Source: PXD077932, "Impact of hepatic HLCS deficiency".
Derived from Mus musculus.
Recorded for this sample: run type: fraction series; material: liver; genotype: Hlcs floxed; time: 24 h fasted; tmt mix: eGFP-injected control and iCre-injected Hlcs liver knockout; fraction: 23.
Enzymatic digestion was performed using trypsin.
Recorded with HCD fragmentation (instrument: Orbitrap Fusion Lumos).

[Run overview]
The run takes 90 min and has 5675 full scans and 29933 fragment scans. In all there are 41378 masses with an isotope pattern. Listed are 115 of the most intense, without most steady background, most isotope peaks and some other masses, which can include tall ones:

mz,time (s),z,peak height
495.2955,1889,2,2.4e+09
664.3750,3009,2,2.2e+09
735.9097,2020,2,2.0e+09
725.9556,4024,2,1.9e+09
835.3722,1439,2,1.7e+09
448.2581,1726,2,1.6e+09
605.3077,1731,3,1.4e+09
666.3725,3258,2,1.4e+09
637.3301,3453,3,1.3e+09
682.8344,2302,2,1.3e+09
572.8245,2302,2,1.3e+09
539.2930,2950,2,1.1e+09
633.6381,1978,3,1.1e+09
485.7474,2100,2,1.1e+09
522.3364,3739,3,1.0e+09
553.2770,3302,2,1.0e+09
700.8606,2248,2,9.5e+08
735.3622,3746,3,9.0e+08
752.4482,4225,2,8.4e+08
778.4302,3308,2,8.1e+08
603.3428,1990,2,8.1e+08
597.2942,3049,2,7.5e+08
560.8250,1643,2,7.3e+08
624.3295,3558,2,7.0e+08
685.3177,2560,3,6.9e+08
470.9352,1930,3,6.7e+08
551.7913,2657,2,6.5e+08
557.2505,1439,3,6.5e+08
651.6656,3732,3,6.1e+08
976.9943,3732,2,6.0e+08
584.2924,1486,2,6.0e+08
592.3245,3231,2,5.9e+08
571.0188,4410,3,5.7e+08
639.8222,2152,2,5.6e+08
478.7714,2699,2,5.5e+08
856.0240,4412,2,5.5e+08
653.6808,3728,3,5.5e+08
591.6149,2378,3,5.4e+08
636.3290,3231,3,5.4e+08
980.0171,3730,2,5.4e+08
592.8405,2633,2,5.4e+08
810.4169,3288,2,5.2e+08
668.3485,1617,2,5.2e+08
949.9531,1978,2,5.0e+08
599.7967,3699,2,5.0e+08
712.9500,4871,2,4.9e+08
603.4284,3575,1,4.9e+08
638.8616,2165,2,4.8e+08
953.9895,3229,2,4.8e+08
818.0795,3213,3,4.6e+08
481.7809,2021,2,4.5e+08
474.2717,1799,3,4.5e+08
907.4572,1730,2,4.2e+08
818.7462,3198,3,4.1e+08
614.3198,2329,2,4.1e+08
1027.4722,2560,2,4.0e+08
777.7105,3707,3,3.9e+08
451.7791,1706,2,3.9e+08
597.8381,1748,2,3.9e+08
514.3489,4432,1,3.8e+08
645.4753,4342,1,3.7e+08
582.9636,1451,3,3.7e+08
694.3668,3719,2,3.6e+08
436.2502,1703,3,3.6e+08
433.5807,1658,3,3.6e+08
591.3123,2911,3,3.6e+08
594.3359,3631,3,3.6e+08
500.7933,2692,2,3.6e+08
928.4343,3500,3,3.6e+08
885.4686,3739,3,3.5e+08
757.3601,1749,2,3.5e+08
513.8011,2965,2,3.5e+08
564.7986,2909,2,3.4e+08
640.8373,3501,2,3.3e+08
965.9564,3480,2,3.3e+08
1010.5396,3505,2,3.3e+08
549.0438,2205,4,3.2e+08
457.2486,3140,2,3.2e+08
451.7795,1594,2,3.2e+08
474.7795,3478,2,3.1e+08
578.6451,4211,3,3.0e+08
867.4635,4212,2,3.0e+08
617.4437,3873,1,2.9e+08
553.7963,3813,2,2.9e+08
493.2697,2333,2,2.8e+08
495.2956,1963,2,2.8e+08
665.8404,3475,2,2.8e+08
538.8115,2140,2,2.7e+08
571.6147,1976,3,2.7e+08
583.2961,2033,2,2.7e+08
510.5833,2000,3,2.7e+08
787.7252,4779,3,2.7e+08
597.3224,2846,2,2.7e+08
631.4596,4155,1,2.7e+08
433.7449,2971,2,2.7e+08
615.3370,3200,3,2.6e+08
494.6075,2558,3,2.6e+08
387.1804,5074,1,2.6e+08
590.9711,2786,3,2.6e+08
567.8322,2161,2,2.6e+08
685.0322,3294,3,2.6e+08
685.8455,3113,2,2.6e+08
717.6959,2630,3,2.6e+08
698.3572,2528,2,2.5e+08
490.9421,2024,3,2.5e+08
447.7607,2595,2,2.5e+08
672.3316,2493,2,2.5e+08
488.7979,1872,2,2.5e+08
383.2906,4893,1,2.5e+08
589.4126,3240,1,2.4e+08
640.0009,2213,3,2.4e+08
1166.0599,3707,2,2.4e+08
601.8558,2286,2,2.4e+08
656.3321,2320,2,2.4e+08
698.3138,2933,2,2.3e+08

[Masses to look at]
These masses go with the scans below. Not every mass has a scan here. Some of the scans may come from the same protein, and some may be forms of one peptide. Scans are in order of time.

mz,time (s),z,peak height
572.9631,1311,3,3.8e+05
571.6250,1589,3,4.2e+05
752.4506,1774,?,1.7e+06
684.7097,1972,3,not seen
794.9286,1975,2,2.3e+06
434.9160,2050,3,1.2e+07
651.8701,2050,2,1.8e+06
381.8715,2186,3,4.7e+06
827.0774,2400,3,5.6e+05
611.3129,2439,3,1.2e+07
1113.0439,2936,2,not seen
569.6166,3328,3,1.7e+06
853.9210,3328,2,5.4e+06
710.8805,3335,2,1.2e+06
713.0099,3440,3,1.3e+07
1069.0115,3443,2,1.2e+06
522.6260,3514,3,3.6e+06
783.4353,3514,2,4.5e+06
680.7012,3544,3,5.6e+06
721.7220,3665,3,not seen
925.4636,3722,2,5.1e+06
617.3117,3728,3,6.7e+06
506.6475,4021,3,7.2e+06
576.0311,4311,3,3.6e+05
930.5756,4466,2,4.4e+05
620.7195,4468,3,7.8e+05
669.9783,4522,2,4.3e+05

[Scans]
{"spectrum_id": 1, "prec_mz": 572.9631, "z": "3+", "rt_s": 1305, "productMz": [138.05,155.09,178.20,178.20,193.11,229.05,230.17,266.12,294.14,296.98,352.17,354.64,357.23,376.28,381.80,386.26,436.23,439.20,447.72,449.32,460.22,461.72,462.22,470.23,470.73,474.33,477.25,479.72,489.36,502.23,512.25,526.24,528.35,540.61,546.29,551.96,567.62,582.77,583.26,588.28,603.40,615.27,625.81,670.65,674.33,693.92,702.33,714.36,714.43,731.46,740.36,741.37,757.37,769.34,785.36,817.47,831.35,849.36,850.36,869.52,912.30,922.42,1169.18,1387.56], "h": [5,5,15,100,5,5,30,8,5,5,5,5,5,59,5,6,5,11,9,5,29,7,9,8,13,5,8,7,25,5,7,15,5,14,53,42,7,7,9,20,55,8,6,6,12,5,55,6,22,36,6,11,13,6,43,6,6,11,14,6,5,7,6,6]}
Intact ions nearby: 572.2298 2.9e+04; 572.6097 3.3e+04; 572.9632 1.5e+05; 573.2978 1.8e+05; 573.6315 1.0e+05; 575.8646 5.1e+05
Peak annotations:
- cleaved tag, 230.17
- y1, 376.28
- b2, 460.22
- y2, 489.36
- b3, 588.28
- y3, 603.40
- a4, 674.33
- b4, 702.33
- y4-NH3, 714.43
- y4, 731.46
- b5-CH4SO, 785.36
- b5-H2O, 831.35
- b5, 849.36
- b6-CH4SO, 922.42
Peptide: (tmt)-DDQNM(ox)HQNIK(tmt), 0.99
Protein: Glycoprotein endo-alpha-1,2-mannosidase (Manea, Q6NXH2)

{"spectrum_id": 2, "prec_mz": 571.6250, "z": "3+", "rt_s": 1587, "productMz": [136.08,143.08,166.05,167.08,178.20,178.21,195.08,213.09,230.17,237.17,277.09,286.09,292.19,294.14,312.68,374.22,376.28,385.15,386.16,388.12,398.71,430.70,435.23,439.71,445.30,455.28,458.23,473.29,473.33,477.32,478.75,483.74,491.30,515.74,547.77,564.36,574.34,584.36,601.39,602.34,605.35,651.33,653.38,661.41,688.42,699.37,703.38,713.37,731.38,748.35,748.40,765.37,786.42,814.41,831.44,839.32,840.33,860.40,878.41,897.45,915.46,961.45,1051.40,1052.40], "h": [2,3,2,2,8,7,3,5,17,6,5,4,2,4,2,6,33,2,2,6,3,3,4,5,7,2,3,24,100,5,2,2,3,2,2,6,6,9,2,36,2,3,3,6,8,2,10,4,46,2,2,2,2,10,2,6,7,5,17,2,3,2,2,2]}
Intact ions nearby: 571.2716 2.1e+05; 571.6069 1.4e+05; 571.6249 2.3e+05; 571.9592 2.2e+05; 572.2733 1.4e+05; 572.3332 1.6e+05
Peak annotations:
- cleaved tag, 230.17
- y2++, 237.17
- int EM(ox), 277.09
- b2, 374.22
- y1, 376.28
- a3, 445.30
- b3-H2O, 455.28
- b3, 473.29
- y2, 473.33
- a4, 574.34
- y3-NH3, 584.36
- y3, 601.39
- b4, 602.34
- y4, 688.42
- a5, 703.38
- b5-H2O, 713.37
- b5, 731.38
- b6-CH4SO, 814.41
- b6-H2O, 860.40
- b6, 878.41
- b7-CH4SO, 961.45
Peptide: (tmt)-GSVEEM(ox)M(ox)SQPK(tmt), 0.99
Protein: Testis-expressed protein 2 (Tex2, Q6ZPJ0)

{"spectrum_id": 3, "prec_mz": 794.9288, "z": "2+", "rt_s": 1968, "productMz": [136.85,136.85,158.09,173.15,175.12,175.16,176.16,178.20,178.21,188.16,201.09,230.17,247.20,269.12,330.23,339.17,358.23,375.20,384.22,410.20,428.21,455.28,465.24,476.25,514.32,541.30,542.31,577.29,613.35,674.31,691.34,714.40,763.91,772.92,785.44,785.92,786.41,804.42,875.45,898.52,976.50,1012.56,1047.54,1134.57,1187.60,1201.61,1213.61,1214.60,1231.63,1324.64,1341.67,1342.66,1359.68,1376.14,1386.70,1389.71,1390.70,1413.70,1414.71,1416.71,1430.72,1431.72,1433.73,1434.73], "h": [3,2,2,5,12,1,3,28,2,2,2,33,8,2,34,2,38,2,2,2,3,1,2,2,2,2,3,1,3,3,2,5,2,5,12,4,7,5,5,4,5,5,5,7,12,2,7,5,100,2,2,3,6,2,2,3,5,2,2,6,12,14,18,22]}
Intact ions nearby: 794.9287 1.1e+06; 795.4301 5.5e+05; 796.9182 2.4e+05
Peak annotations:
- y1-NH3, 158.09
- y1, 175.12
- int AE, 201.09
- cleaved tag, 230.17
- a1, 330.23
- b1, 358.23
- y3, 375.20
- int PSATA, 428.21
- b2, 455.28
- y4, 476.25
- a3, 514.32
- int PSATAL, 541.30
- b3, 542.31
- y5, 577.29
- b4, 613.35
- y6-NH3, 674.31
- y6, 691.34
- b5, 714.40
- b6, 785.44
- precursor-H2O++, 785.92
- precursor-NH3++, 786.41
- y7, 804.42
- y8, 875.45
- b7, 898.52
- y9, 976.50
- b8, 1012.56
- y10, 1047.54
- y11, 1134.57
- y12-H2O, 1213.61
- y12-NH3, 1214.60
- y12, 1231.63
Peptide: (tmt)-QPSATALNTTAER, 0.99
Protein: G protein-regulated inducer of neurite outgrowth 3 (Gprin3, Q8BWS5)

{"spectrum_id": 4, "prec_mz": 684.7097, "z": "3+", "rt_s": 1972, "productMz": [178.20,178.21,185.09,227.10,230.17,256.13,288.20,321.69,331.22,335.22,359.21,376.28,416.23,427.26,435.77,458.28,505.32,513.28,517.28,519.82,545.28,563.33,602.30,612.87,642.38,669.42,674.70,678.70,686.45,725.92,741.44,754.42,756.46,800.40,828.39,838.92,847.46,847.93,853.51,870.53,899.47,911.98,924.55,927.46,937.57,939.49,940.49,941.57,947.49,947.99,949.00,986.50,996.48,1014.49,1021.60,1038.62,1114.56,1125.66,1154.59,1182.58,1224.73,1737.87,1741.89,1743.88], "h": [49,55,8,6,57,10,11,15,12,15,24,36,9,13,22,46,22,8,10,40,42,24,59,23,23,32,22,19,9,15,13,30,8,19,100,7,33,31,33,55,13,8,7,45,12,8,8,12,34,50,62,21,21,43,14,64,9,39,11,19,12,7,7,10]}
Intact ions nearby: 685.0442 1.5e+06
Peak annotations:
- int SP, 185.09
- int PE, 227.10
- cleaved tag, 230.17
- int SPA, 256.13
- a1, 331.22
- y4-NH3++, 335.22
- b1, 359.21
- y1, 376.28
- b2, 416.23
- y6-NH3++, 427.26
- y6++, 435.77
- a3, 517.28
- y8++, 519.82
- b3, 545.28
- y9++, 563.33
- b4, 602.30
- y10++, 612.87
- y4-NH3, 669.42
- precursor-H2O+++, 678.70
- y4, 686.45
- y12++, 725.92
- y13++, 754.42
- y5-NH3, 756.46
- a6, 800.40
- b6, 828.39
- b15++, 838.92
- y15++, 847.46
- y6-NH3, 853.51
- y6, 870.53
- a7, 899.47
- y7-NH3, 924.55
- b7, 927.46
- y7, 941.57
- a8, 986.50
- b8-H2O, 996.48
- b8, 1014.49
- y8-NH3, 1021.60
- y8, 1038.62
- y9, 1125.66
- a10, 1154.59
- b10, 1182.58
- y10, 1224.73
Peptide: (tmt)-EGEGPEVSPAPSPGRK(tmt), 0.99
Protein: G protein-regulated inducer of neurite outgrowth 3 (Gprin3, Q8BWS5)

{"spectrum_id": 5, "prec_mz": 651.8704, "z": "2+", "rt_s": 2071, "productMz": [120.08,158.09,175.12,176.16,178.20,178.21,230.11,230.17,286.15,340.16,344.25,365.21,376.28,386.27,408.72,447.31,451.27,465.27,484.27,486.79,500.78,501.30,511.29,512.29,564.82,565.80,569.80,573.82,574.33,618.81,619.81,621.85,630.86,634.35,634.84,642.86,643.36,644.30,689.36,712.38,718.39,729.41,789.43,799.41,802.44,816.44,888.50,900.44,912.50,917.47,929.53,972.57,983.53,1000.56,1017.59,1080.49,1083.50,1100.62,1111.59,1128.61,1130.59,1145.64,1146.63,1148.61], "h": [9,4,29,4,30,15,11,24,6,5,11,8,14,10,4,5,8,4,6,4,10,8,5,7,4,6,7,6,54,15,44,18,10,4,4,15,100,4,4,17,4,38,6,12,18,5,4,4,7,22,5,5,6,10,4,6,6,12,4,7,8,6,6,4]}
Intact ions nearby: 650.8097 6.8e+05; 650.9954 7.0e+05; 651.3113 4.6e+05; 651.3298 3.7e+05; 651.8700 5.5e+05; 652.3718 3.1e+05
Peak annotations:
- y1-NH3, 158.09
- y1, 175.12
- cleaved tag, 230.17
- y2-NH3, 286.15
- b4++, 365.21
- b1, 386.27
- b5++, 408.72
- b6++, 465.27
- b2-NH3, 484.27
- b7++, 500.78
- b2, 501.30
- b8++, 564.82
- y5, 574.33
- precursor-H2O++, 642.86
- precursor-NH3++, 643.36
- y6, 689.36
- b4-NH3, 712.38
- b4, 729.41
- b5-NH3, 799.41
- y7, 802.44
- b5, 816.44
- y8-NH3, 900.44
- b6-NH3, 912.50
- y8, 917.47
- b6, 929.53
- a7, 972.57
- b7-NH3, 983.53
- b7, 1000.56
- a8, 1100.62
- b8-NH3, 1111.59
- b8, 1128.61
Peptide: (tmt)-RDIDSLAQR, 0.99
Protein: Protein ERGIC-53 (Lman1, Q9D0F3)

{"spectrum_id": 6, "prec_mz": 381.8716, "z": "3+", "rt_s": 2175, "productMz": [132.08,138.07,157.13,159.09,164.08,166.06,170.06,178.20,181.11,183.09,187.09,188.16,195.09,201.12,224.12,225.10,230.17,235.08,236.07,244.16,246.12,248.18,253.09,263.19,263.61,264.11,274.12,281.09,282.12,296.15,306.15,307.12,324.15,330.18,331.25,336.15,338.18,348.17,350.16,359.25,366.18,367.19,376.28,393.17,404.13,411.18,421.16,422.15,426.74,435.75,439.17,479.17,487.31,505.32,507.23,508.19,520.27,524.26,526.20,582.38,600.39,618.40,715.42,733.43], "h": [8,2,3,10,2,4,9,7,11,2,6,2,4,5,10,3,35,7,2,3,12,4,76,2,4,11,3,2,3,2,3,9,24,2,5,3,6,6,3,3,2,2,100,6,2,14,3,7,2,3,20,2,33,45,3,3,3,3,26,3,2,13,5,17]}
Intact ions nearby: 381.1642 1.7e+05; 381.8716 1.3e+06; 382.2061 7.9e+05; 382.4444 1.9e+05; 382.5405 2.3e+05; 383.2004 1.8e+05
Peak annotations:
- immonium W, 159.09
- int HD-CO, 225.10
- cleaved tag, 230.17
- y2-H2O++, 244.16
- a2, 246.12
- int HD, 253.09
- b4++, 263.61
- b2, 274.12
- int WH-CO, 296.15
- int WH, 324.15
- y1-NH3, 359.25
- int HDI, 366.18
- y1, 376.28
- b3-H2O, 393.17
- b3, 411.18
- y5-H2O++, 426.74
- y5++, 435.75
- int WHD, 439.17
- y2-H2O, 487.31
- y2, 505.32
- b4-H2O, 508.19
- y6-NH3++, 520.27
- b4, 526.20
- y3-H2O, 600.39
- y3, 618.40
- y4-H2O, 715.42
- y4, 733.43
Peptide: SWHDIEK(tmt), 0.98
Protein: Protein transport protein Sec23A (Sec23a, Q01405) (or a close relative)

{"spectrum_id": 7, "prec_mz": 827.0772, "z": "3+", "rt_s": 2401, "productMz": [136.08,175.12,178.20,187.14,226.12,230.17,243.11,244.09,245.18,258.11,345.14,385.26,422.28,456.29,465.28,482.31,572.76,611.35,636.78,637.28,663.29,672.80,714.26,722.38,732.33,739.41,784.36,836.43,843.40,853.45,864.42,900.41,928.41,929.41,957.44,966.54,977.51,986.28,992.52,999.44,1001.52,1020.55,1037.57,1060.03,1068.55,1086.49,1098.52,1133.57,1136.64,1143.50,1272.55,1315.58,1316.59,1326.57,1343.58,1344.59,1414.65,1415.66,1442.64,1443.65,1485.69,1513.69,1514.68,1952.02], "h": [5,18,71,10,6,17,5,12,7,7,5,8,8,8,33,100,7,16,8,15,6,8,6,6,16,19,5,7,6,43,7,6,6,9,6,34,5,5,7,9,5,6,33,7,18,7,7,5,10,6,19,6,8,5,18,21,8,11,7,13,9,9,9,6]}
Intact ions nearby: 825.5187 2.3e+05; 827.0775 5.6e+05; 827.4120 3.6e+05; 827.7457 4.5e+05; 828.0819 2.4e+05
Peak annotations:
- y1, 175.12
- int PQ, 226.12
- int NQ, 243.11
- b3, 244.09
- int QE, 258.11
- b4, 345.14
- y3, 385.26
- y4-NH3, 465.28
- y4, 482.31
- y5, 611.35
- b13++, 636.78
- b14-H2O++, 663.29
- y6-NH3, 722.38
- b8, 732.33
- y6, 739.41
- y7-NH3, 836.43
- y7, 853.45
- b10, 957.44
- y8, 966.54
- y9-NH3, 1020.55
- y9, 1037.57
- b11, 1086.49
- y10, 1136.64
- b12, 1143.50
- b13, 1272.55
- a14, 1315.58
- a14 iso1, 1316.59
- b14, 1343.58
- b14 iso1, 1344.59
- a15, 1414.65
- a15 iso1, 1415.66
- b15, 1442.64
- a16, 1485.69
- b16, 1513.69
- b16 iso1, 1514.68
Peptide: AGDTGSSRPQEGEAVALNQEPPIR, 0.99
Protein: Ras-related protein Rab-17 (Rab17, P35292)

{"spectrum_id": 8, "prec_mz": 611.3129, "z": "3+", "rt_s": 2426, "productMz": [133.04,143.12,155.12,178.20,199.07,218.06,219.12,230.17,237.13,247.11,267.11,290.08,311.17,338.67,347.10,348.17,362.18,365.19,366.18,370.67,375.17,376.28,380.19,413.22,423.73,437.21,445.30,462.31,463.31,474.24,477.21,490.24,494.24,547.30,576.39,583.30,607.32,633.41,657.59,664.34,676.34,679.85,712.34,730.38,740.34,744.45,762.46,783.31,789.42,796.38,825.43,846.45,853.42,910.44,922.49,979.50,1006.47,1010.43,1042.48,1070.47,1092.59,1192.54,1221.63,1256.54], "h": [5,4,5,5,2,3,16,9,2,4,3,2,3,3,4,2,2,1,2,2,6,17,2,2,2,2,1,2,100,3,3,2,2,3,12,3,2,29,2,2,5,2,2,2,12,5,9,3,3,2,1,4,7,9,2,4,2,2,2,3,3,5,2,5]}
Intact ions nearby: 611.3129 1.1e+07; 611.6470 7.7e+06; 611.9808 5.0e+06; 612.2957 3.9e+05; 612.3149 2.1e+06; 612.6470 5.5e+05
Peak annotations:
- immonium C(cam), 133.04
- int GC(cam), 218.06
- a2, 219.12
- cleaved tag, 230.17
- int VH, 237.13
- b2, 247.11
- int HE, 267.11
- int C(cam)E, 290.08
- b3-CH4SO, 311.17
- int GC(cam)E, 347.10
- int VHE-H2O, 348.17
- int HEL-H2O, 362.18
- int QVH, 365.19
- int VHE, 366.18
- b6++, 370.67
- b3, 375.17
- y1, 376.28
- int HEL, 380.19
- int HELG, 437.21
- y2-H2O, 445.30
- y2, 463.31
- b4, 474.24
- int QVHE, 494.24
- b5-CH4SO, 547.30
- y3, 576.39
- y4, 633.41
- b6-CH4SO, 676.34
- y10++, 679.85
- a6, 712.34
- b6, 740.34
- y5-H2O, 744.45
- y5, 762.46
- b7-CH4SO, 789.42
- a7, 825.43
- b8-CH4SO, 846.45
- b7, 853.42
- b8, 910.44
- y6, 922.49
- y7, 979.50
- b9-CH4SO, 1006.47
- a9, 1042.48
- b9, 1070.47
- y8, 1092.59
- b11-CH4SO, 1192.54
- y9, 1221.63
- b11, 1256.54
Peptide: M(ox)VQVHELGC(cam)EGISK(tmt), 0.99
Protein: Protein transport protein Sec23A (Sec23a, Q01405)

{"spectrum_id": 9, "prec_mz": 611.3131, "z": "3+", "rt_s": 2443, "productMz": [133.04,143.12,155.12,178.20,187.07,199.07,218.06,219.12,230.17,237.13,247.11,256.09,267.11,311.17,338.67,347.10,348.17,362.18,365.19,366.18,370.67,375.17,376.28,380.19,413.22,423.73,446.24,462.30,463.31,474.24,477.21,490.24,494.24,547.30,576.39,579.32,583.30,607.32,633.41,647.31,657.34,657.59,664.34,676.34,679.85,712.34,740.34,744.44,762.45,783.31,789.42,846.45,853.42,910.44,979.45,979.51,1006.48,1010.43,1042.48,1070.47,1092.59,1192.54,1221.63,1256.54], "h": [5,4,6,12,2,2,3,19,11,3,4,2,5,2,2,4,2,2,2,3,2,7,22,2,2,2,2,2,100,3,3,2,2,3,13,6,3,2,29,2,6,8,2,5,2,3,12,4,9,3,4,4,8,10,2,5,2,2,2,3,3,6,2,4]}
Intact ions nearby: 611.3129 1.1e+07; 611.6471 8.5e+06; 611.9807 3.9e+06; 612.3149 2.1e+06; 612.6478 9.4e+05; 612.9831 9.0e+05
Same precursor as scan 8 and at about the same time. Shared peaks include scan 8's y2, y3, y4, y5, y7, y8, y9 and y10++.
Peak annotations:
- immonium C(cam), 133.04
- int EG, 187.07
- int GC(cam), 218.06
- a2, 219.12
- cleaved tag, 230.17
- int VH, 237.13
- b2, 247.11
- int HE, 267.11
- b3-CH4SO, 311.17
- int GC(cam)E, 347.10
- int VHE-H2O, 348.17
- int HEL-H2O, 362.18
- int QVH, 365.19
- int VHE, 366.18
- b6++, 370.67
- b3, 375.17
- y1, 376.28
- int HEL, 380.19
- a4, 446.24
- y2, 463.31
- b4, 474.24
- int QVHE, 494.24
- b5-CH4SO, 547.30
- y3, 576.39
- y4, 633.41
- b6-CH4SO, 676.34
- y10++, 679.85
- a6, 712.34
- b6, 740.34
- y5-H2O, 744.44
- y5, 762.45
- b7-CH4SO, 789.42
- b8-CH4SO, 846.45
- b7, 853.42
- b8, 910.44
- y7, 979.51
- b9-CH4SO, 1006.48
- a9, 1042.48
- b9, 1070.47
- y8, 1092.59
- b11-CH4SO, 1192.54
- y9, 1221.63
- b11, 1256.54
Peptide: M(ox)VQVHELGC(cam)EGISK(tmt), 0.99
Protein: Protein transport protein Sec23A (Sec23a, Q01405)

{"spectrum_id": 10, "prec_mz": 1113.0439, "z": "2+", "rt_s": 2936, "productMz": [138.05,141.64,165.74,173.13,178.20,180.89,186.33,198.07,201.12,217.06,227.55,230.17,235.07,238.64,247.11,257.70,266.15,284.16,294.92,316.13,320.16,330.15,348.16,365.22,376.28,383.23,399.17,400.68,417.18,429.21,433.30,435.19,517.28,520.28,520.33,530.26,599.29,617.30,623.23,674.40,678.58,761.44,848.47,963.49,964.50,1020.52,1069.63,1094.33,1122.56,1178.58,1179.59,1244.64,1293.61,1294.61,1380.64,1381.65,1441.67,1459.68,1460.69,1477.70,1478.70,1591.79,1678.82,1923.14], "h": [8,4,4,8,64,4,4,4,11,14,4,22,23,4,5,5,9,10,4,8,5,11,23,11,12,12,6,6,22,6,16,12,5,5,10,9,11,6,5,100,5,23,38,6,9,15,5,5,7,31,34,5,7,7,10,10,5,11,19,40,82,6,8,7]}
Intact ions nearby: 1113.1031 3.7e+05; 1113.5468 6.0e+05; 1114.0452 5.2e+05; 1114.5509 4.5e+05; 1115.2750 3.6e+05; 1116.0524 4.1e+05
Peak annotations:
- a2, 173.13
- b2, 201.12
- int M(ox)S-H2O, 217.06
- cleaved tag, 230.17
- int M(ox)S, 235.07
- int VM(ox), 247.11
- b3-CH4SO, 284.16
- a3, 320.16
- b3-H2O, 330.15
- b3, 348.16
- y1, 376.28
- b4-H2O, 417.18
- y2, 433.30
- b4, 435.19
- y3, 520.33
- b5-H2O, 530.26
- b6-H2O, 617.30
- y5, 674.40
- y6, 761.44
- y7, 848.47
- y8, 963.49
- y9, 1020.52
- y11, 1178.58
- y11 iso1, 1179.59
- y12, 1293.61
- y12 iso1, 1294.61
- y13, 1380.64
- y13 iso1, 1381.65
- y14-H2O, 1459.68
- y14-H2O iso1, 1460.69
- y14, 1477.70
Peptide: TVM(ox)SLSLPSDGTGDSSPGSGK(tmt), 0.99
Protein: G protein-regulated inducer of neurite outgrowth 3 (Gprin3, Q8BWS5)

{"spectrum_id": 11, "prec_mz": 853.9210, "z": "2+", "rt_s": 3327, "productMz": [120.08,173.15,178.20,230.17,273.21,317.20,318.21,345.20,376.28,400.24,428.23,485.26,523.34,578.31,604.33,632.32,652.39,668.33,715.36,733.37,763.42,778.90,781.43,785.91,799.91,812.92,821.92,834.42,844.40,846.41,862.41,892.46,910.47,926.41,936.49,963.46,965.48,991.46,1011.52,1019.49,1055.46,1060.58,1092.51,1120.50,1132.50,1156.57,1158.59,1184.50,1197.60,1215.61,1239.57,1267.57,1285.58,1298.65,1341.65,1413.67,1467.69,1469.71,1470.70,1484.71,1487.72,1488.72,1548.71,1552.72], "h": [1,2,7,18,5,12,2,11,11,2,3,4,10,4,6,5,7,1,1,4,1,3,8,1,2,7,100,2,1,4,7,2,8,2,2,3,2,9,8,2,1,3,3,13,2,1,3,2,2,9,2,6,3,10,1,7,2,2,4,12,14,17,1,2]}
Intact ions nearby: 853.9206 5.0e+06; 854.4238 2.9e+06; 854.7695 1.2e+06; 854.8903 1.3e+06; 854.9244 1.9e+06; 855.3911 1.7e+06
Peak annotations:
- immonium F, 120.08
- cleaved tag, 230.17
- a1, 317.20
- b1, 345.20
- y1, 376.28
- b2-CH4SO, 428.23
- b3-CH4SO, 485.26
- y2, 523.34
- b4-CH4SO, 632.32
- y3, 652.39
- b5-CH4SO, 733.37
- y4-H2O, 763.42
- y4, 781.43
- precursor-CH4SO++, 821.92
- b6-CH4SO, 862.41
- y5-H2O, 892.46
- y5, 910.47
- b6, 926.41
- b7-CH4SO, 991.46
- y6, 1011.52
- b7, 1055.46
- b8-CH4SO, 1120.50
- y7, 1158.59
- b8, 1184.50
- y8-H2O, 1197.60
- y8, 1215.61
- b9-CH4SO, 1267.57
- y9-CH4SO, 1298.65
Peptide: (tmt)-DM(ox)GFTEEEFK(tmt), 0.99
Protein: Adenosine deaminase (Ada, P03958)

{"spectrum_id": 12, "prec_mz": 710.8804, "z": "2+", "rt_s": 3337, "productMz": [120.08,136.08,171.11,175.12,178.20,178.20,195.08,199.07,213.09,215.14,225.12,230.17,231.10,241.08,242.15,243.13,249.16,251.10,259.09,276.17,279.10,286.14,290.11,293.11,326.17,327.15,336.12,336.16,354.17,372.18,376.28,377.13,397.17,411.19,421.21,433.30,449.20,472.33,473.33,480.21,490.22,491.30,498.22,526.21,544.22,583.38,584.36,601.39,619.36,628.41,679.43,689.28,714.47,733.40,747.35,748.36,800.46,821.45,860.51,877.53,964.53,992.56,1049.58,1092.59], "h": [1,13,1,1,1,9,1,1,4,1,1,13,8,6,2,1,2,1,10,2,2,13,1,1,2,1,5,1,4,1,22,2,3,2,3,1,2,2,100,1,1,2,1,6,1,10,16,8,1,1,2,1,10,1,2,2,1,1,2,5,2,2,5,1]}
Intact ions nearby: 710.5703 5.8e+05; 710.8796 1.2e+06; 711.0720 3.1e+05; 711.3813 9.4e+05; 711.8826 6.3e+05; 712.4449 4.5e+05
Peak annotations:
- immonium Y, 136.08
- int LG, 171.11
- int EL-CO, 215.14
- int EL-H2O, 225.12
- cleaved tag, 230.17
- a2, 231.10
- b2-H2O, 241.08
- int LQ, 242.15
- int EL, 243.13
- int DY-CO, 251.10
- b2, 259.09
- int DY, 279.10
- int LGD, 286.14
- int GDY, 336.12
- b3-H2O, 354.17
- b3, 372.18
- y1, 376.28
- b4-H2O, 411.19
- int LGDY, 449.20
- y2, 473.33
- b5-H2O, 526.21
- b5, 544.22
- y3-H2O, 583.38
- y3-NH3, 584.36
- y3, 601.39
- b6-H2O, 689.28
- y4, 714.47
- y5-NH3, 860.51
- y5, 877.53
- y6, 992.56
- y7, 1049.58
Peptide: EELGDYLQPK(tmt), 0.99
Protein: Large ribosomal subunit protein mL46 (Mrpl46, Q9EQI8)

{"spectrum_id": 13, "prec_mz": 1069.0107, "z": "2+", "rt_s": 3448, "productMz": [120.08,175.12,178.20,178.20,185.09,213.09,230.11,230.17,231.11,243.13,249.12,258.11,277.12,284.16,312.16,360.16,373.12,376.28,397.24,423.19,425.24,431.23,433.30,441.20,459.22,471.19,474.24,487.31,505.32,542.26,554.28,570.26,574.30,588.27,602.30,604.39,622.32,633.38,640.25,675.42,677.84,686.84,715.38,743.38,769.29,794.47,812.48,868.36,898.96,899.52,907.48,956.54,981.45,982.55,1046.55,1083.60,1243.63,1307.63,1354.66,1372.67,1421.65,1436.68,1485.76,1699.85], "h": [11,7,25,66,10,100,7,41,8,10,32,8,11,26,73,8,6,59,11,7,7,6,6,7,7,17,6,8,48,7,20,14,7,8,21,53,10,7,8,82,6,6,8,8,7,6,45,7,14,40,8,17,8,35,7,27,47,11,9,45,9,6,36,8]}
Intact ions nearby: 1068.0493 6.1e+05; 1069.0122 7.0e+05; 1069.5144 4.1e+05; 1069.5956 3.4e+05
Peak annotations:
- immonium F, 120.08
- cleaved tag, 230.17
- a2, 249.12
- b2, 277.12
- int PDV, 312.16
- int FPD, 360.16
- y1, 376.28
- int PDVL, 425.24
- int FPDV, 459.22
- b4-H2O, 471.19
- y2-H2O, 487.31
- y2, 505.32
- int PDVLE, 554.28
- b5-H2O, 570.26
- y8++, 574.30
- b5, 588.27
- y3, 604.39
- y4, 675.42
- y5-H2O, 794.47
- y5, 812.48
- y6, 899.52
- y7-CH4SO, 982.55
- y7, 1046.55
- y8-CH4SO, 1083.60
- y9-CH4SO, 1243.63
- y9, 1307.63
- y10-CH4SO, 1372.67
- y10, 1436.68
- y11-CH4SO, 1485.76
- y13-CH4SO, 1699.85
Peptide: EFPDVLEC(cam)TM(ox)SHAVEK(tmt), 0.99
Protein: Glutamate--cysteine ligase regulatory subunit (Gclm, O09172)

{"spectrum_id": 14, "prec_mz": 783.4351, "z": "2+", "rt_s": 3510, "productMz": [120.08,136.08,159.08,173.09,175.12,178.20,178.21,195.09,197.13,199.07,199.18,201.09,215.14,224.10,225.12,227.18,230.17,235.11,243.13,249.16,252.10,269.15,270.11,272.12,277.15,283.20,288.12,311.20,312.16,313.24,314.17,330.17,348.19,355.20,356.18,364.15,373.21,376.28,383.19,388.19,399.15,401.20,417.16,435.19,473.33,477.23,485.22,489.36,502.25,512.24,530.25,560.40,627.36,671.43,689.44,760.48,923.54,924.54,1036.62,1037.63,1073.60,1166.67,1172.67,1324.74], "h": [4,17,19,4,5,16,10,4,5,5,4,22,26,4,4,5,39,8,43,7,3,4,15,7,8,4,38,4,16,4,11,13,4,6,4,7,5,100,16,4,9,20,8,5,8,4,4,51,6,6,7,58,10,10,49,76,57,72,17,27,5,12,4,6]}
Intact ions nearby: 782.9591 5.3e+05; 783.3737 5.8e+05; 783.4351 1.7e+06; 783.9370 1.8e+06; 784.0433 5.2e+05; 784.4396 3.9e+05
Peak annotations:
- immonium Y, 136.08
- int SA, 159.08
- int AE-CO, 173.09
- int AE, 201.09
- a2, 215.14
- b2-H2O, 225.12
- cleaved tag, 230.17
- int YA, 235.11
- b2, 243.13
- int LY-CO, 249.16
- int ESA-H2O, 270.11
- int AEA, 272.12
- int LY, 277.15
- int ESA, 288.12
- b3-H2O, 312.16
- int AEL, 314.17
- b3, 330.17
- int LYA, 348.19
- int YAE, 364.15
- a4, 373.21
- y1, 376.28
- b4-H2O, 383.19
- b4, 401.20
- int ESAE, 417.16
- int YAEA, 435.19
- int AELY, 477.23
- y2, 489.36
- a5, 502.25
- b5-H2O, 512.24
- b5, 530.25
- y3, 560.40
- y4-H2O, 671.43
- y4, 689.44
- y5, 760.48
- y6, 923.54
- y7, 1036.62
Peptide: LESAELYAEAIK(tmt), 0.99
Protein: Large ribosomal subunit protein mL40 (Mrpl40, Q9Z2Q5)

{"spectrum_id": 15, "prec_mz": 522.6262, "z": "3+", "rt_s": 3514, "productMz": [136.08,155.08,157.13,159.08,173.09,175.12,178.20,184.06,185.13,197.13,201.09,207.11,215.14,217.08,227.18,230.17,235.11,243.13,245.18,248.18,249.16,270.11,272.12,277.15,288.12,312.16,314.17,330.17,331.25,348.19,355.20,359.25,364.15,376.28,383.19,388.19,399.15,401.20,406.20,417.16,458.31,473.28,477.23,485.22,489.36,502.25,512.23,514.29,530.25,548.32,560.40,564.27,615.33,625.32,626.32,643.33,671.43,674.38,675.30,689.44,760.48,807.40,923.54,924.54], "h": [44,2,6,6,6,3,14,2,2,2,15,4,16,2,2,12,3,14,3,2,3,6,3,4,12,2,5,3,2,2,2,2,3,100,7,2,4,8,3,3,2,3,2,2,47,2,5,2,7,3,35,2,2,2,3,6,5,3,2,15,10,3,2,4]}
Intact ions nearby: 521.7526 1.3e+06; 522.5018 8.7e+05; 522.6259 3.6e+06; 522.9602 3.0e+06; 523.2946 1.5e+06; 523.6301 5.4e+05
The same neutral mass as scan 14, in a different charge state and at about the same time. Shared peaks include that scan's b4, b5, y1, y2, y3, y4, y5 and y6.
Peak annotations:
- immonium Y, 136.08
- int AI-CO, 157.13
- int SA, 159.08
- int AE-CO, 173.09
- int AI, 185.13
- int AE, 201.09
- int YA-CO, 207.11
- a2, 215.14
- int ES, 217.08
- cleaved tag, 230.17
- int YA, 235.11
- b2, 243.13
- y2++, 245.18
- int LY-CO, 249.16
- int ESA-H2O, 270.11
- int AEA, 272.12
- int LY, 277.15
- int ESA, 288.12
- b3-H2O, 312.16
- int AEL, 314.17
- b3, 330.17
- int LYA, 348.19
- y1-NH3, 359.25
- int YAE, 364.15
- y1, 376.28
- b4-H2O, 383.19
- int ELY-H2O, 388.19
- b4, 401.20
- int ELY, 406.20
- int ESAE, 417.16
- int AELY, 477.23
- y2, 489.36
- a5, 502.25
- b5-H2O, 512.23
- b5, 530.25
- y3, 560.40
- a6, 615.33
- b6-H2O, 625.32
- b6, 643.33
- y4-H2O, 671.43
- y4, 689.44
- y5, 760.48
- y6, 923.54
Peptide: LESAELYAEAIK(tmt), 0.99
Protein: Large ribosomal subunit protein mL40 (Mrpl40, Q9Z2Q5)

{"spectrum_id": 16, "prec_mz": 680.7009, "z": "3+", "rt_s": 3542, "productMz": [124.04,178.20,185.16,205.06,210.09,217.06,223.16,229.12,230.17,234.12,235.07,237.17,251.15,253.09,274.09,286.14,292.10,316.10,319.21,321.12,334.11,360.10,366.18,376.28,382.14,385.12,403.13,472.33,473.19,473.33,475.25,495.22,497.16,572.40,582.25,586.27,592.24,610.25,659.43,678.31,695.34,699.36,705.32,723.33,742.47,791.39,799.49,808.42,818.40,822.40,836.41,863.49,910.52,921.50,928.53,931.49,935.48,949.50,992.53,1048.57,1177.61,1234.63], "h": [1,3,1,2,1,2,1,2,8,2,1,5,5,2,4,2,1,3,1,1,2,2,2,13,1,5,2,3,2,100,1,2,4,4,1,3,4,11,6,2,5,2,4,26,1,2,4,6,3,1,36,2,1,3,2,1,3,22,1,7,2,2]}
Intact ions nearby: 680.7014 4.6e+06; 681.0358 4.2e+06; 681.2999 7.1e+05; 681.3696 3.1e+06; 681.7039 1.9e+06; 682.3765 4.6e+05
Peak annotations:
- int GM(ox), 205.06
- int M(ox)S-H2O, 217.06
- a2, 223.16
- int DL, 229.12
- cleaved tag, 230.17
- int M(ox)S, 235.07
- y2++, 237.17
- b2, 251.15
- int HD, 253.09
- int GM(ox)S-H2O, 274.09
- int VEG, 286.14
- int GM(ox)S, 292.10
- int EGM(ox)-H2O, 316.10
- int EGM(ox), 334.11
- int DED, 360.10
- b3, 366.18
- y1, 376.28
- int HDE, 382.14
- int DEDL, 473.19
- y2, 473.33
- b8++, 475.25
- b4, 495.22
- int HDED, 497.16
- y3, 572.40
- a5, 582.25
- b5-H2O, 592.24
- b5, 610.25
- y4, 659.43
- a6, 695.34
- b6-H2O, 705.32
- b6, 723.33
- y5-CH4SO, 742.47
- y6-CH4SO, 799.49
- a7, 808.42
- b7-H2O, 818.40
- b7, 836.41
- y6, 863.49
- a8, 921.50
- y7-CH4SO, 928.53
- b8-H2O, 931.49
- b8, 949.50
- y7, 992.53
- b9, 1048.57
- b10, 1177.61
- b11, 1234.63
Peptide: LHDEDLLLVEGM(ox)SVPK(tmt), 0.99
Protein: Bifunctional UDP-N-acetylglucosamine 2-epimerase/N-acetylmannosamine kinase (Gne, Q91WG8)

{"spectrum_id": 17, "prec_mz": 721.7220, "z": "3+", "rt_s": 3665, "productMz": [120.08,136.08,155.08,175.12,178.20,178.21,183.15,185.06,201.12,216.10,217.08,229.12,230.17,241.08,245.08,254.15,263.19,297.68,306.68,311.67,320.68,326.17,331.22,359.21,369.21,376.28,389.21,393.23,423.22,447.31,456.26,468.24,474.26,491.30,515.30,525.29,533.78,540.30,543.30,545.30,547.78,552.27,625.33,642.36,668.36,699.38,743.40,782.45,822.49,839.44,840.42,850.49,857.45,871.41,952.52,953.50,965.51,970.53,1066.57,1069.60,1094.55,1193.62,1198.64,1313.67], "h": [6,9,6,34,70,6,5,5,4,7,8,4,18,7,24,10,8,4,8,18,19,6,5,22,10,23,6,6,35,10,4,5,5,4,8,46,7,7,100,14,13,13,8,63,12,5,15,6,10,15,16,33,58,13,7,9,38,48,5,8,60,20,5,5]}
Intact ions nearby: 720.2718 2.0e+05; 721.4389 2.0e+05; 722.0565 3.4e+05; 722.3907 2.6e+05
Peak annotations:
- int PG, 155.08
- y1, 175.12
- int ID-CO, 201.12
- int NT, 216.10
- int DE-CO, 217.08
- int ID, 229.12
- cleaved tag, 230.17
- int DE, 245.08
- int PGV, 254.15
- int PID, 326.17
- a1, 331.22
- b1, 359.21
- y3, 389.21
- int PPID, 423.22
- b2, 456.26
- int PGVVD, 468.24
- a3, 515.30
- b3-H2O, 525.29
- b3, 543.30
- y5, 545.30
- int PPIDE, 552.27
- y6-NH3, 625.33
- y6, 642.36
- y7, 743.40
- a6, 822.49
- y8-H2O, 839.44
- y8-NH3, 840.42
- b6, 850.49
- y8, 857.45
- y9-H2O, 952.52
- y9-NH3, 953.50
- b7, 965.51
- y9, 970.53
- a8, 1066.57
- y10, 1069.60
- b8, 1094.55
- b9, 1193.62
- y11, 1198.64
- y12, 1313.67
Peptide: (tmt)-EPSPPIDEVINTPGVVDR, 0.99
Protein: Importin subunit alpha-7 (Kpna6, O35345)

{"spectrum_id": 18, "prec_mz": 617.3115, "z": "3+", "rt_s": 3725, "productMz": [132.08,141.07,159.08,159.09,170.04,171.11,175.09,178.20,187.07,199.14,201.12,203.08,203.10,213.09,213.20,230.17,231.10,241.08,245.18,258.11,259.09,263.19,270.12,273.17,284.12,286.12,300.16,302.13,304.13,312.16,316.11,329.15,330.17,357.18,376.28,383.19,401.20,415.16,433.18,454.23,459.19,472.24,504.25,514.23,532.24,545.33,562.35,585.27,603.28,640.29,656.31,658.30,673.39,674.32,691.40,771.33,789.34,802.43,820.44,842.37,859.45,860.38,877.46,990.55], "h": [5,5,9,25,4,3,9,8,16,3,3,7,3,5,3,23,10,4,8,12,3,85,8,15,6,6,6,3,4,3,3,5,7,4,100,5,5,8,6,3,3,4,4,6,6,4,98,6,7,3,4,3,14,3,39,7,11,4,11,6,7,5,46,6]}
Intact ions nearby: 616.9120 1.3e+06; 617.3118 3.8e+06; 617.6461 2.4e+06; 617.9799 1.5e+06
Peak annotations:
- int AD-CO, 159.08
- immonium W, 159.09
- int VA, 171.11
- a2, 175.09
- int AD, 187.07
- b2, 203.08
- int TE-CO, 203.10
- int TE-H2O, 213.09
- cleaved tag, 230.17
- int TE, 231.10
- int EE-H2O, 241.08
- int AAD, 258.11
- int EE, 259.09
- y2-NH3++, 273.17
- int ATE-H2O, 284.12
- b3-H2O, 286.12
- int EVA, 300.16
- int ATE, 302.13
- b3, 304.13
- int TEV-H2O, 312.16
- int GEE, 316.11
- int AADA, 329.15
- int TEV, 330.17
- int VAAD, 357.18
- y1, 376.28
- int ATEV, 401.20
- b4-H2O, 415.16
- b4, 433.18
- a5, 504.25
- b5-H2O, 514.23
- b5, 532.24
- y2-NH3, 545.33
- y2, 562.35
- b6-H2O, 585.27
- b6, 603.28
- b7-H2O, 656.31
- y3-H2O, 673.39
- b7, 674.32
- y3, 691.40
- b8-H2O, 771.33
- b8, 789.34
- y4-H2O, 802.43
- y4, 820.44
- b9-H2O, 842.37
- y5-H2O, 859.45
- b9, 860.38
- y5, 877.46
- y6, 990.55
Peptide: MATEVAADALGEEWK(tmt), 0.99
Protein: Small ribosomal subunit protein eS6 (Rps6, P62754)

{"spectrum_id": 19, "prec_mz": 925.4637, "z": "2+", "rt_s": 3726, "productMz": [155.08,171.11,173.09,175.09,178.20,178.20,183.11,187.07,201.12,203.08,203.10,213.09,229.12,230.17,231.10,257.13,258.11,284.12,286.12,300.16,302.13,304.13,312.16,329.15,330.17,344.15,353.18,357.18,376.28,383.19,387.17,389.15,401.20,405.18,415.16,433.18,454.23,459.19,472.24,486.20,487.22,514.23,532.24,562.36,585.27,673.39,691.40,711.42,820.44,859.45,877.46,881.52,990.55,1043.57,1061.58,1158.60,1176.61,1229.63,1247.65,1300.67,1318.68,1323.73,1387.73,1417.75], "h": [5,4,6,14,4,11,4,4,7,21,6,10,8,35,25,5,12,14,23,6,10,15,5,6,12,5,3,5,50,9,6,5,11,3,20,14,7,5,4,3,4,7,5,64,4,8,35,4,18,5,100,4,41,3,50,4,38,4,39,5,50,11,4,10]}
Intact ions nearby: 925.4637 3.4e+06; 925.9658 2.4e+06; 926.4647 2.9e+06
Same neutral mass as scan 18, in a different charge state and at about the same time. The peaks in common include scan 18's b4, b5, y1, y2, y3, y4, y5 and y6.
Peak annotations:
- int AT-H2O, 155.08
- int VA, 171.11
- int AT, 173.09
- a2, 175.09
- int AD, 187.07
- int EV-CO, 201.12
- b2, 203.08
- int TE-CO, 203.10
- int TE-H2O, 213.09
- int EV, 229.12
- cleaved tag, 230.17
- int TE, 231.10
- int AAD, 258.11
- int ATE-H2O, 284.12
- b3-H2O, 286.12
- int EVA, 300.16
- int ATE, 302.13
- b3, 304.13
- int TEV-H2O, 312.16
- int AADA, 329.15
- int TEV, 330.17
- int VAAD, 357.18
- y1, 376.28
- int ATEV, 401.20
- a4, 405.18
- b4-H2O, 415.16
- b4, 433.18
- b5-H2O, 514.23
- b5, 532.24
- y2, 562.36
- b6-H2O, 585.27
- y3-H2O, 673.39
- y3, 691.40
- y4, 820.44
- y5-H2O, 859.45
- y5, 877.46
- y6, 990.55
- y7-H2O, 1043.57
- y7, 1061.58
- y8-H2O, 1158.60
- y8, 1176.61
- y9-H2O, 1229.63
- y9, 1247.65
- y10-H2O, 1300.67
- y10, 1318.68
- y11, 1417.75
Peptide: MATEVAADALGEEWK(tmt), 0.99
Protein: Small ribosomal subunit protein eS6 (Rps6, P62754)

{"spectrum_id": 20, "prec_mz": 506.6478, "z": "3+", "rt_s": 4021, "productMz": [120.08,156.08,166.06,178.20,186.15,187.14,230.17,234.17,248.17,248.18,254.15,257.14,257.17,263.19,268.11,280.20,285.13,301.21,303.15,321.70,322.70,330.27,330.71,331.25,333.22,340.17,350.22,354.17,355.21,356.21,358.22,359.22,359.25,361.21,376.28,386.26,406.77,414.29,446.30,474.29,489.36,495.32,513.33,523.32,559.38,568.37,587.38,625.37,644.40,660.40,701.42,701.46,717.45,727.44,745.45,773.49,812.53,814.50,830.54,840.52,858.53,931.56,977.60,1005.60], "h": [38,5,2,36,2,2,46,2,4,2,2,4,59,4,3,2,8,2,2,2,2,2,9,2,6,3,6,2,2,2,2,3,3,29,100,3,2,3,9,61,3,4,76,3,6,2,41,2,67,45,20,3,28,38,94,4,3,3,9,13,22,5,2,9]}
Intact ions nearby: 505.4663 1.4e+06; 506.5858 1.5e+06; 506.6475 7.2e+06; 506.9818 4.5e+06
Peak annotations:
- immonium F, 120.08
- cleaved tag, 230.17
- int FH-CO, 257.14
- y2++, 257.17
- int FH, 285.13
- y3++, 330.71
- a1, 333.22
- y1-NH3, 359.25
- b1, 361.21
- y1, 376.28
- a2, 446.30
- b2, 474.29
- y2-H2O, 495.32
- y2, 513.33
- a3, 559.38
- b3, 587.38
- b4, 644.40
- y3, 660.40
- a5, 717.45
- b5-H2O, 727.44
- b5, 745.45
- y4, 773.49
- a6, 830.54
- b6-H2O, 840.52
- b6, 858.53
- y6, 931.56
- a7, 977.60
- b7, 1005.60
Peptide: (tmt)-MLIGTIFHK(tmt), 0.99
Protein: Serum paraoxonase/lactonase 3 (Pon3, Q62087)

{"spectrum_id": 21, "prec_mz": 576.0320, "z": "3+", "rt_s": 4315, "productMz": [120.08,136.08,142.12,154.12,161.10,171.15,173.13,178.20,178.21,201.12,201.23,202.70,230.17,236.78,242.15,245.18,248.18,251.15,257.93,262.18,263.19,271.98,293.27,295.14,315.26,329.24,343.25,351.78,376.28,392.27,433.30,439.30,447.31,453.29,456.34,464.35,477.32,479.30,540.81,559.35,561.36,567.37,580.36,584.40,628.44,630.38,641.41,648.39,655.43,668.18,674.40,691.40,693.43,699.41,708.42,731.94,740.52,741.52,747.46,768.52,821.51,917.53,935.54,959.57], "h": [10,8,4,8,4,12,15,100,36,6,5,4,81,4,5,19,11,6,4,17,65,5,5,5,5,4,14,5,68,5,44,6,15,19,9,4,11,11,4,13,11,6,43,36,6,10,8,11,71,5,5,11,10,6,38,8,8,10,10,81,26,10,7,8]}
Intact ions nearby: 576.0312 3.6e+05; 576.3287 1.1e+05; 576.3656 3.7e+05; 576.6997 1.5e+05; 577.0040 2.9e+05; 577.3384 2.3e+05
Peak annotations:
- immonium F, 120.08
- cleaved tag, 230.17
- int LQ, 242.15
- int LH, 251.15
- a1, 315.26
- b1, 343.25
- y1, 376.28
- y2, 433.30
- b6++, 453.29
- b2, 456.34
- b3-NH3, 567.37
- y3, 580.36
- b3, 584.40
- b4, 655.43
- y4-NH3, 691.40
- y4, 708.42
- a5, 740.52
- b5, 768.52
- y5, 821.51
Peptide: (tmt)-ILQALHLQFGK(tmt), 0.99
Protein: Bifunctional UDP-N-acetylglucosamine 2-epimerase/N-acetylmannosamine kinase (Gne, Q91WG8)

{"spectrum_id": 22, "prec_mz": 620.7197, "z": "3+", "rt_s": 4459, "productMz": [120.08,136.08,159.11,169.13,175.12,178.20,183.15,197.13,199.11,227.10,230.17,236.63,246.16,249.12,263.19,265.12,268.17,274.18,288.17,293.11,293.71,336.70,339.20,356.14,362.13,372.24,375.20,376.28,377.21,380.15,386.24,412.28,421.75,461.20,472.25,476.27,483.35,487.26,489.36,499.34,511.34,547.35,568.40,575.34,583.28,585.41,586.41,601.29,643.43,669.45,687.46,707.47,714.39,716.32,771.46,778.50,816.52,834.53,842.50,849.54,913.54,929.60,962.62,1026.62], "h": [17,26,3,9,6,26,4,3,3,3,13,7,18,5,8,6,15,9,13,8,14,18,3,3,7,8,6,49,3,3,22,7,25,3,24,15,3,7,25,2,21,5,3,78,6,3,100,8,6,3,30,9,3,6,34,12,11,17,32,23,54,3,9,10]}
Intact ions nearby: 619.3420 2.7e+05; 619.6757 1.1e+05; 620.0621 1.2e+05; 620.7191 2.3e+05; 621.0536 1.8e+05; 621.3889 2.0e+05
Peak annotations:
- immonium F, 120.08
- int VP-CO, 169.13
- int VP, 197.13
- int TP, 199.11
- cleaved tag, 230.17
- int FT, 249.12
- int PVA, 268.17
- y3++, 293.71
- int PVAA, 339.20
- y1, 376.28
- b1, 377.21
- b2-CH4SO, 412.28
- b2, 476.27
- y2, 489.36
- b3-CH4SO, 511.34
- a3, 547.35
- y3-H2O, 568.40
- b3, 575.34
- y3, 586.41
- y4-H2O, 669.45
- y4, 687.46
- b5-CH4SO, 707.47
- b5, 771.46
- b6-CH4SO, 778.50
- y5-H2O, 816.52
- y5, 834.53
- b6, 842.50
- b7-CH4SO, 849.54
- b7, 913.54
- y6-H2O, 929.60
- b8-CH4SO, 962.62
- b8, 1026.62
Peptide: (tmt)-M(ox)VVPVAALFTPLK(tmt), 0.99
Protein: Protein transport protein Sec23A (Sec23a, Q01405)

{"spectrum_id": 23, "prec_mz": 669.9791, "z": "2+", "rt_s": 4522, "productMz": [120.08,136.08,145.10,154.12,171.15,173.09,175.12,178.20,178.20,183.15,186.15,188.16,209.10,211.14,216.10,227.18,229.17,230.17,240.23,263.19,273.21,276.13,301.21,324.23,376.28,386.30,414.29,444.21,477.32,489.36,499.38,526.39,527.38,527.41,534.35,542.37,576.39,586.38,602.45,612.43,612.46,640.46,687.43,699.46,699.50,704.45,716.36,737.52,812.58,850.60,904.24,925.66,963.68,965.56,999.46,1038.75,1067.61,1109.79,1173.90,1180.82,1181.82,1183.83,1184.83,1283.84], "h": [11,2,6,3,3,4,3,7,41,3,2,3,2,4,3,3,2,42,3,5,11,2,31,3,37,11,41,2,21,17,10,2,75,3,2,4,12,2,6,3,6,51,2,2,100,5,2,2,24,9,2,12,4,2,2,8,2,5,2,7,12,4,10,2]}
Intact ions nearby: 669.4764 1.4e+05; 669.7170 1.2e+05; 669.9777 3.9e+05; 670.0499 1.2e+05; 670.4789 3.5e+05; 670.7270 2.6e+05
Peak annotations:
- int LP-CO, 183.15
- int LP, 211.14
- int LL, 227.18
- cleaved tag, 230.17
- a1, 273.21
- b1, 301.21
- int LLP, 324.23
- y1, 376.28
- a2, 386.30
- b2, 414.29
- y2, 489.36
- a3, 499.38
- b3, 527.38
- y3, 602.45
- a4, 612.46
- b4, 640.46
- y4, 699.50
- b5, 737.52
- y5, 812.58
- b6, 850.60
- y6, 925.66
- b7, 963.68
- y7, 1038.75
Peptide: (tmt)-ALLLPLLK(tmt), 0.99
Protein: Translation initiation factor eIF2B subunit epsilon (Eif2b5, Q8CHW4)

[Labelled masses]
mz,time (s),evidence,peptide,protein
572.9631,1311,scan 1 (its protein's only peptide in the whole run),(tmt)-DDQNM(ox)HQNIK(tmt),Manea (rests on one peptide)
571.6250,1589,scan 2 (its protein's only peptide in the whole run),(tmt)-GSVEEM(ox)M(ox)SQPK(tmt),Tex2 (rests on one peptide)
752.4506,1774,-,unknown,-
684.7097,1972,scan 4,(tmt)-EGEGPEVSPAPSPGRK(tmt),Gprin3
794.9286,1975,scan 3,(tmt)-QPSATALNTTAER,Gprin3
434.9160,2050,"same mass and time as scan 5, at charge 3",(tmt)-RDIDSLAQR,Lman1
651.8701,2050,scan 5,(tmt)-RDIDSLAQR,Lman1
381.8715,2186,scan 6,SWHDIEK(tmt),Sec23a (or a close relative)
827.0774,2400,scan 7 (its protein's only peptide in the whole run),AGDTGSSRPQEGEAVALNQEPPIR,Rab17 (rests on one peptide)
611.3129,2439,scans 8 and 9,M(ox)VQVHELGC(cam)EGISK(tmt),Sec23a
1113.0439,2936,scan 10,TVM(ox)SLSLPSDGTGDSSPGSGK(tmt),Gprin3
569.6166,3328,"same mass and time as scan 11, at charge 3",(tmt)-DM(ox)GFTEEEFK(tmt),Ada
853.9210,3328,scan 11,(tmt)-DM(ox)GFTEEEFK(tmt),Ada
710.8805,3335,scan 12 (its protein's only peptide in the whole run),EELGDYLQPK(tmt),Mrpl46 (rests on one peptide)
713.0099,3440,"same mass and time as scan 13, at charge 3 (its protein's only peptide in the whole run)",EFPDVLEC(cam)TM(ox)SHAVEK(tmt),Gclm (rests on one peptide)
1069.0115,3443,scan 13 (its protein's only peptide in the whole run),EFPDVLEC(cam)TM(ox)SHAVEK(tmt),Gclm (rests on one peptide)
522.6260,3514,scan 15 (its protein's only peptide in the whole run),LESAELYAEAIK(tmt),Mrpl40 (rests on one peptide)
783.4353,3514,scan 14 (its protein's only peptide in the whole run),LESAELYAEAIK(tmt),Mrpl40 (rests on one peptide)
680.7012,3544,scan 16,LHDEDLLLVEGM(ox)SVPK(tmt),Gne
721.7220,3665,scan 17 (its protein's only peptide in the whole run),(tmt)-EPSPPIDEVINTPGVVDR,Kpna6 (rests on one peptide)
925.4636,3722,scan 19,MATEVAADALGEEWK(tmt),Rps6
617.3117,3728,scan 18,MATEVAADALGEEWK(tmt),Rps6
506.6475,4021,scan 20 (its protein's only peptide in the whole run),(tmt)-MLIGTIFHK(tmt),Pon3 (rests on one peptide)
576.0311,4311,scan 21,(tmt)-ILQALHLQFGK(tmt),Gne
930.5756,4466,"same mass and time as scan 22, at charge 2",(tmt)-M(ox)VVPVAALFTPLK(tmt),Sec23a
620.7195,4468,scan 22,(tmt)-M(ox)VVPVAALFTPLK(tmt),Sec23a
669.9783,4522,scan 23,(tmt)-ALLLPLLK(tmt),Eif2b5

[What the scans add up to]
- Scans 3, 4 and 10: 3 peptides of G protein-regulated inducer of neurite outgrowth 3 (Gprin3, Q8BWS5). These scans cover residues 240-252, 561-576 and 590-610 of its 763 residues.
- Scans 6, 8, 9 and 22: 3 peptides of Protein transport protein Sec23A (Sec23a, Q01405). These scans cover residues 34-46, 172-185 and 312-318 of its 765 residues. 1 of the peptides could also come from a close relative.
- Scans 16 and 21: 2 peptides of Bifunctional UDP-N-acetylglucosamine 2-epimerase/N-acetylmannosamine kinase (Gne, Q91WG8). These scans cover residues 343-353 and 603-618 of its 722 residues.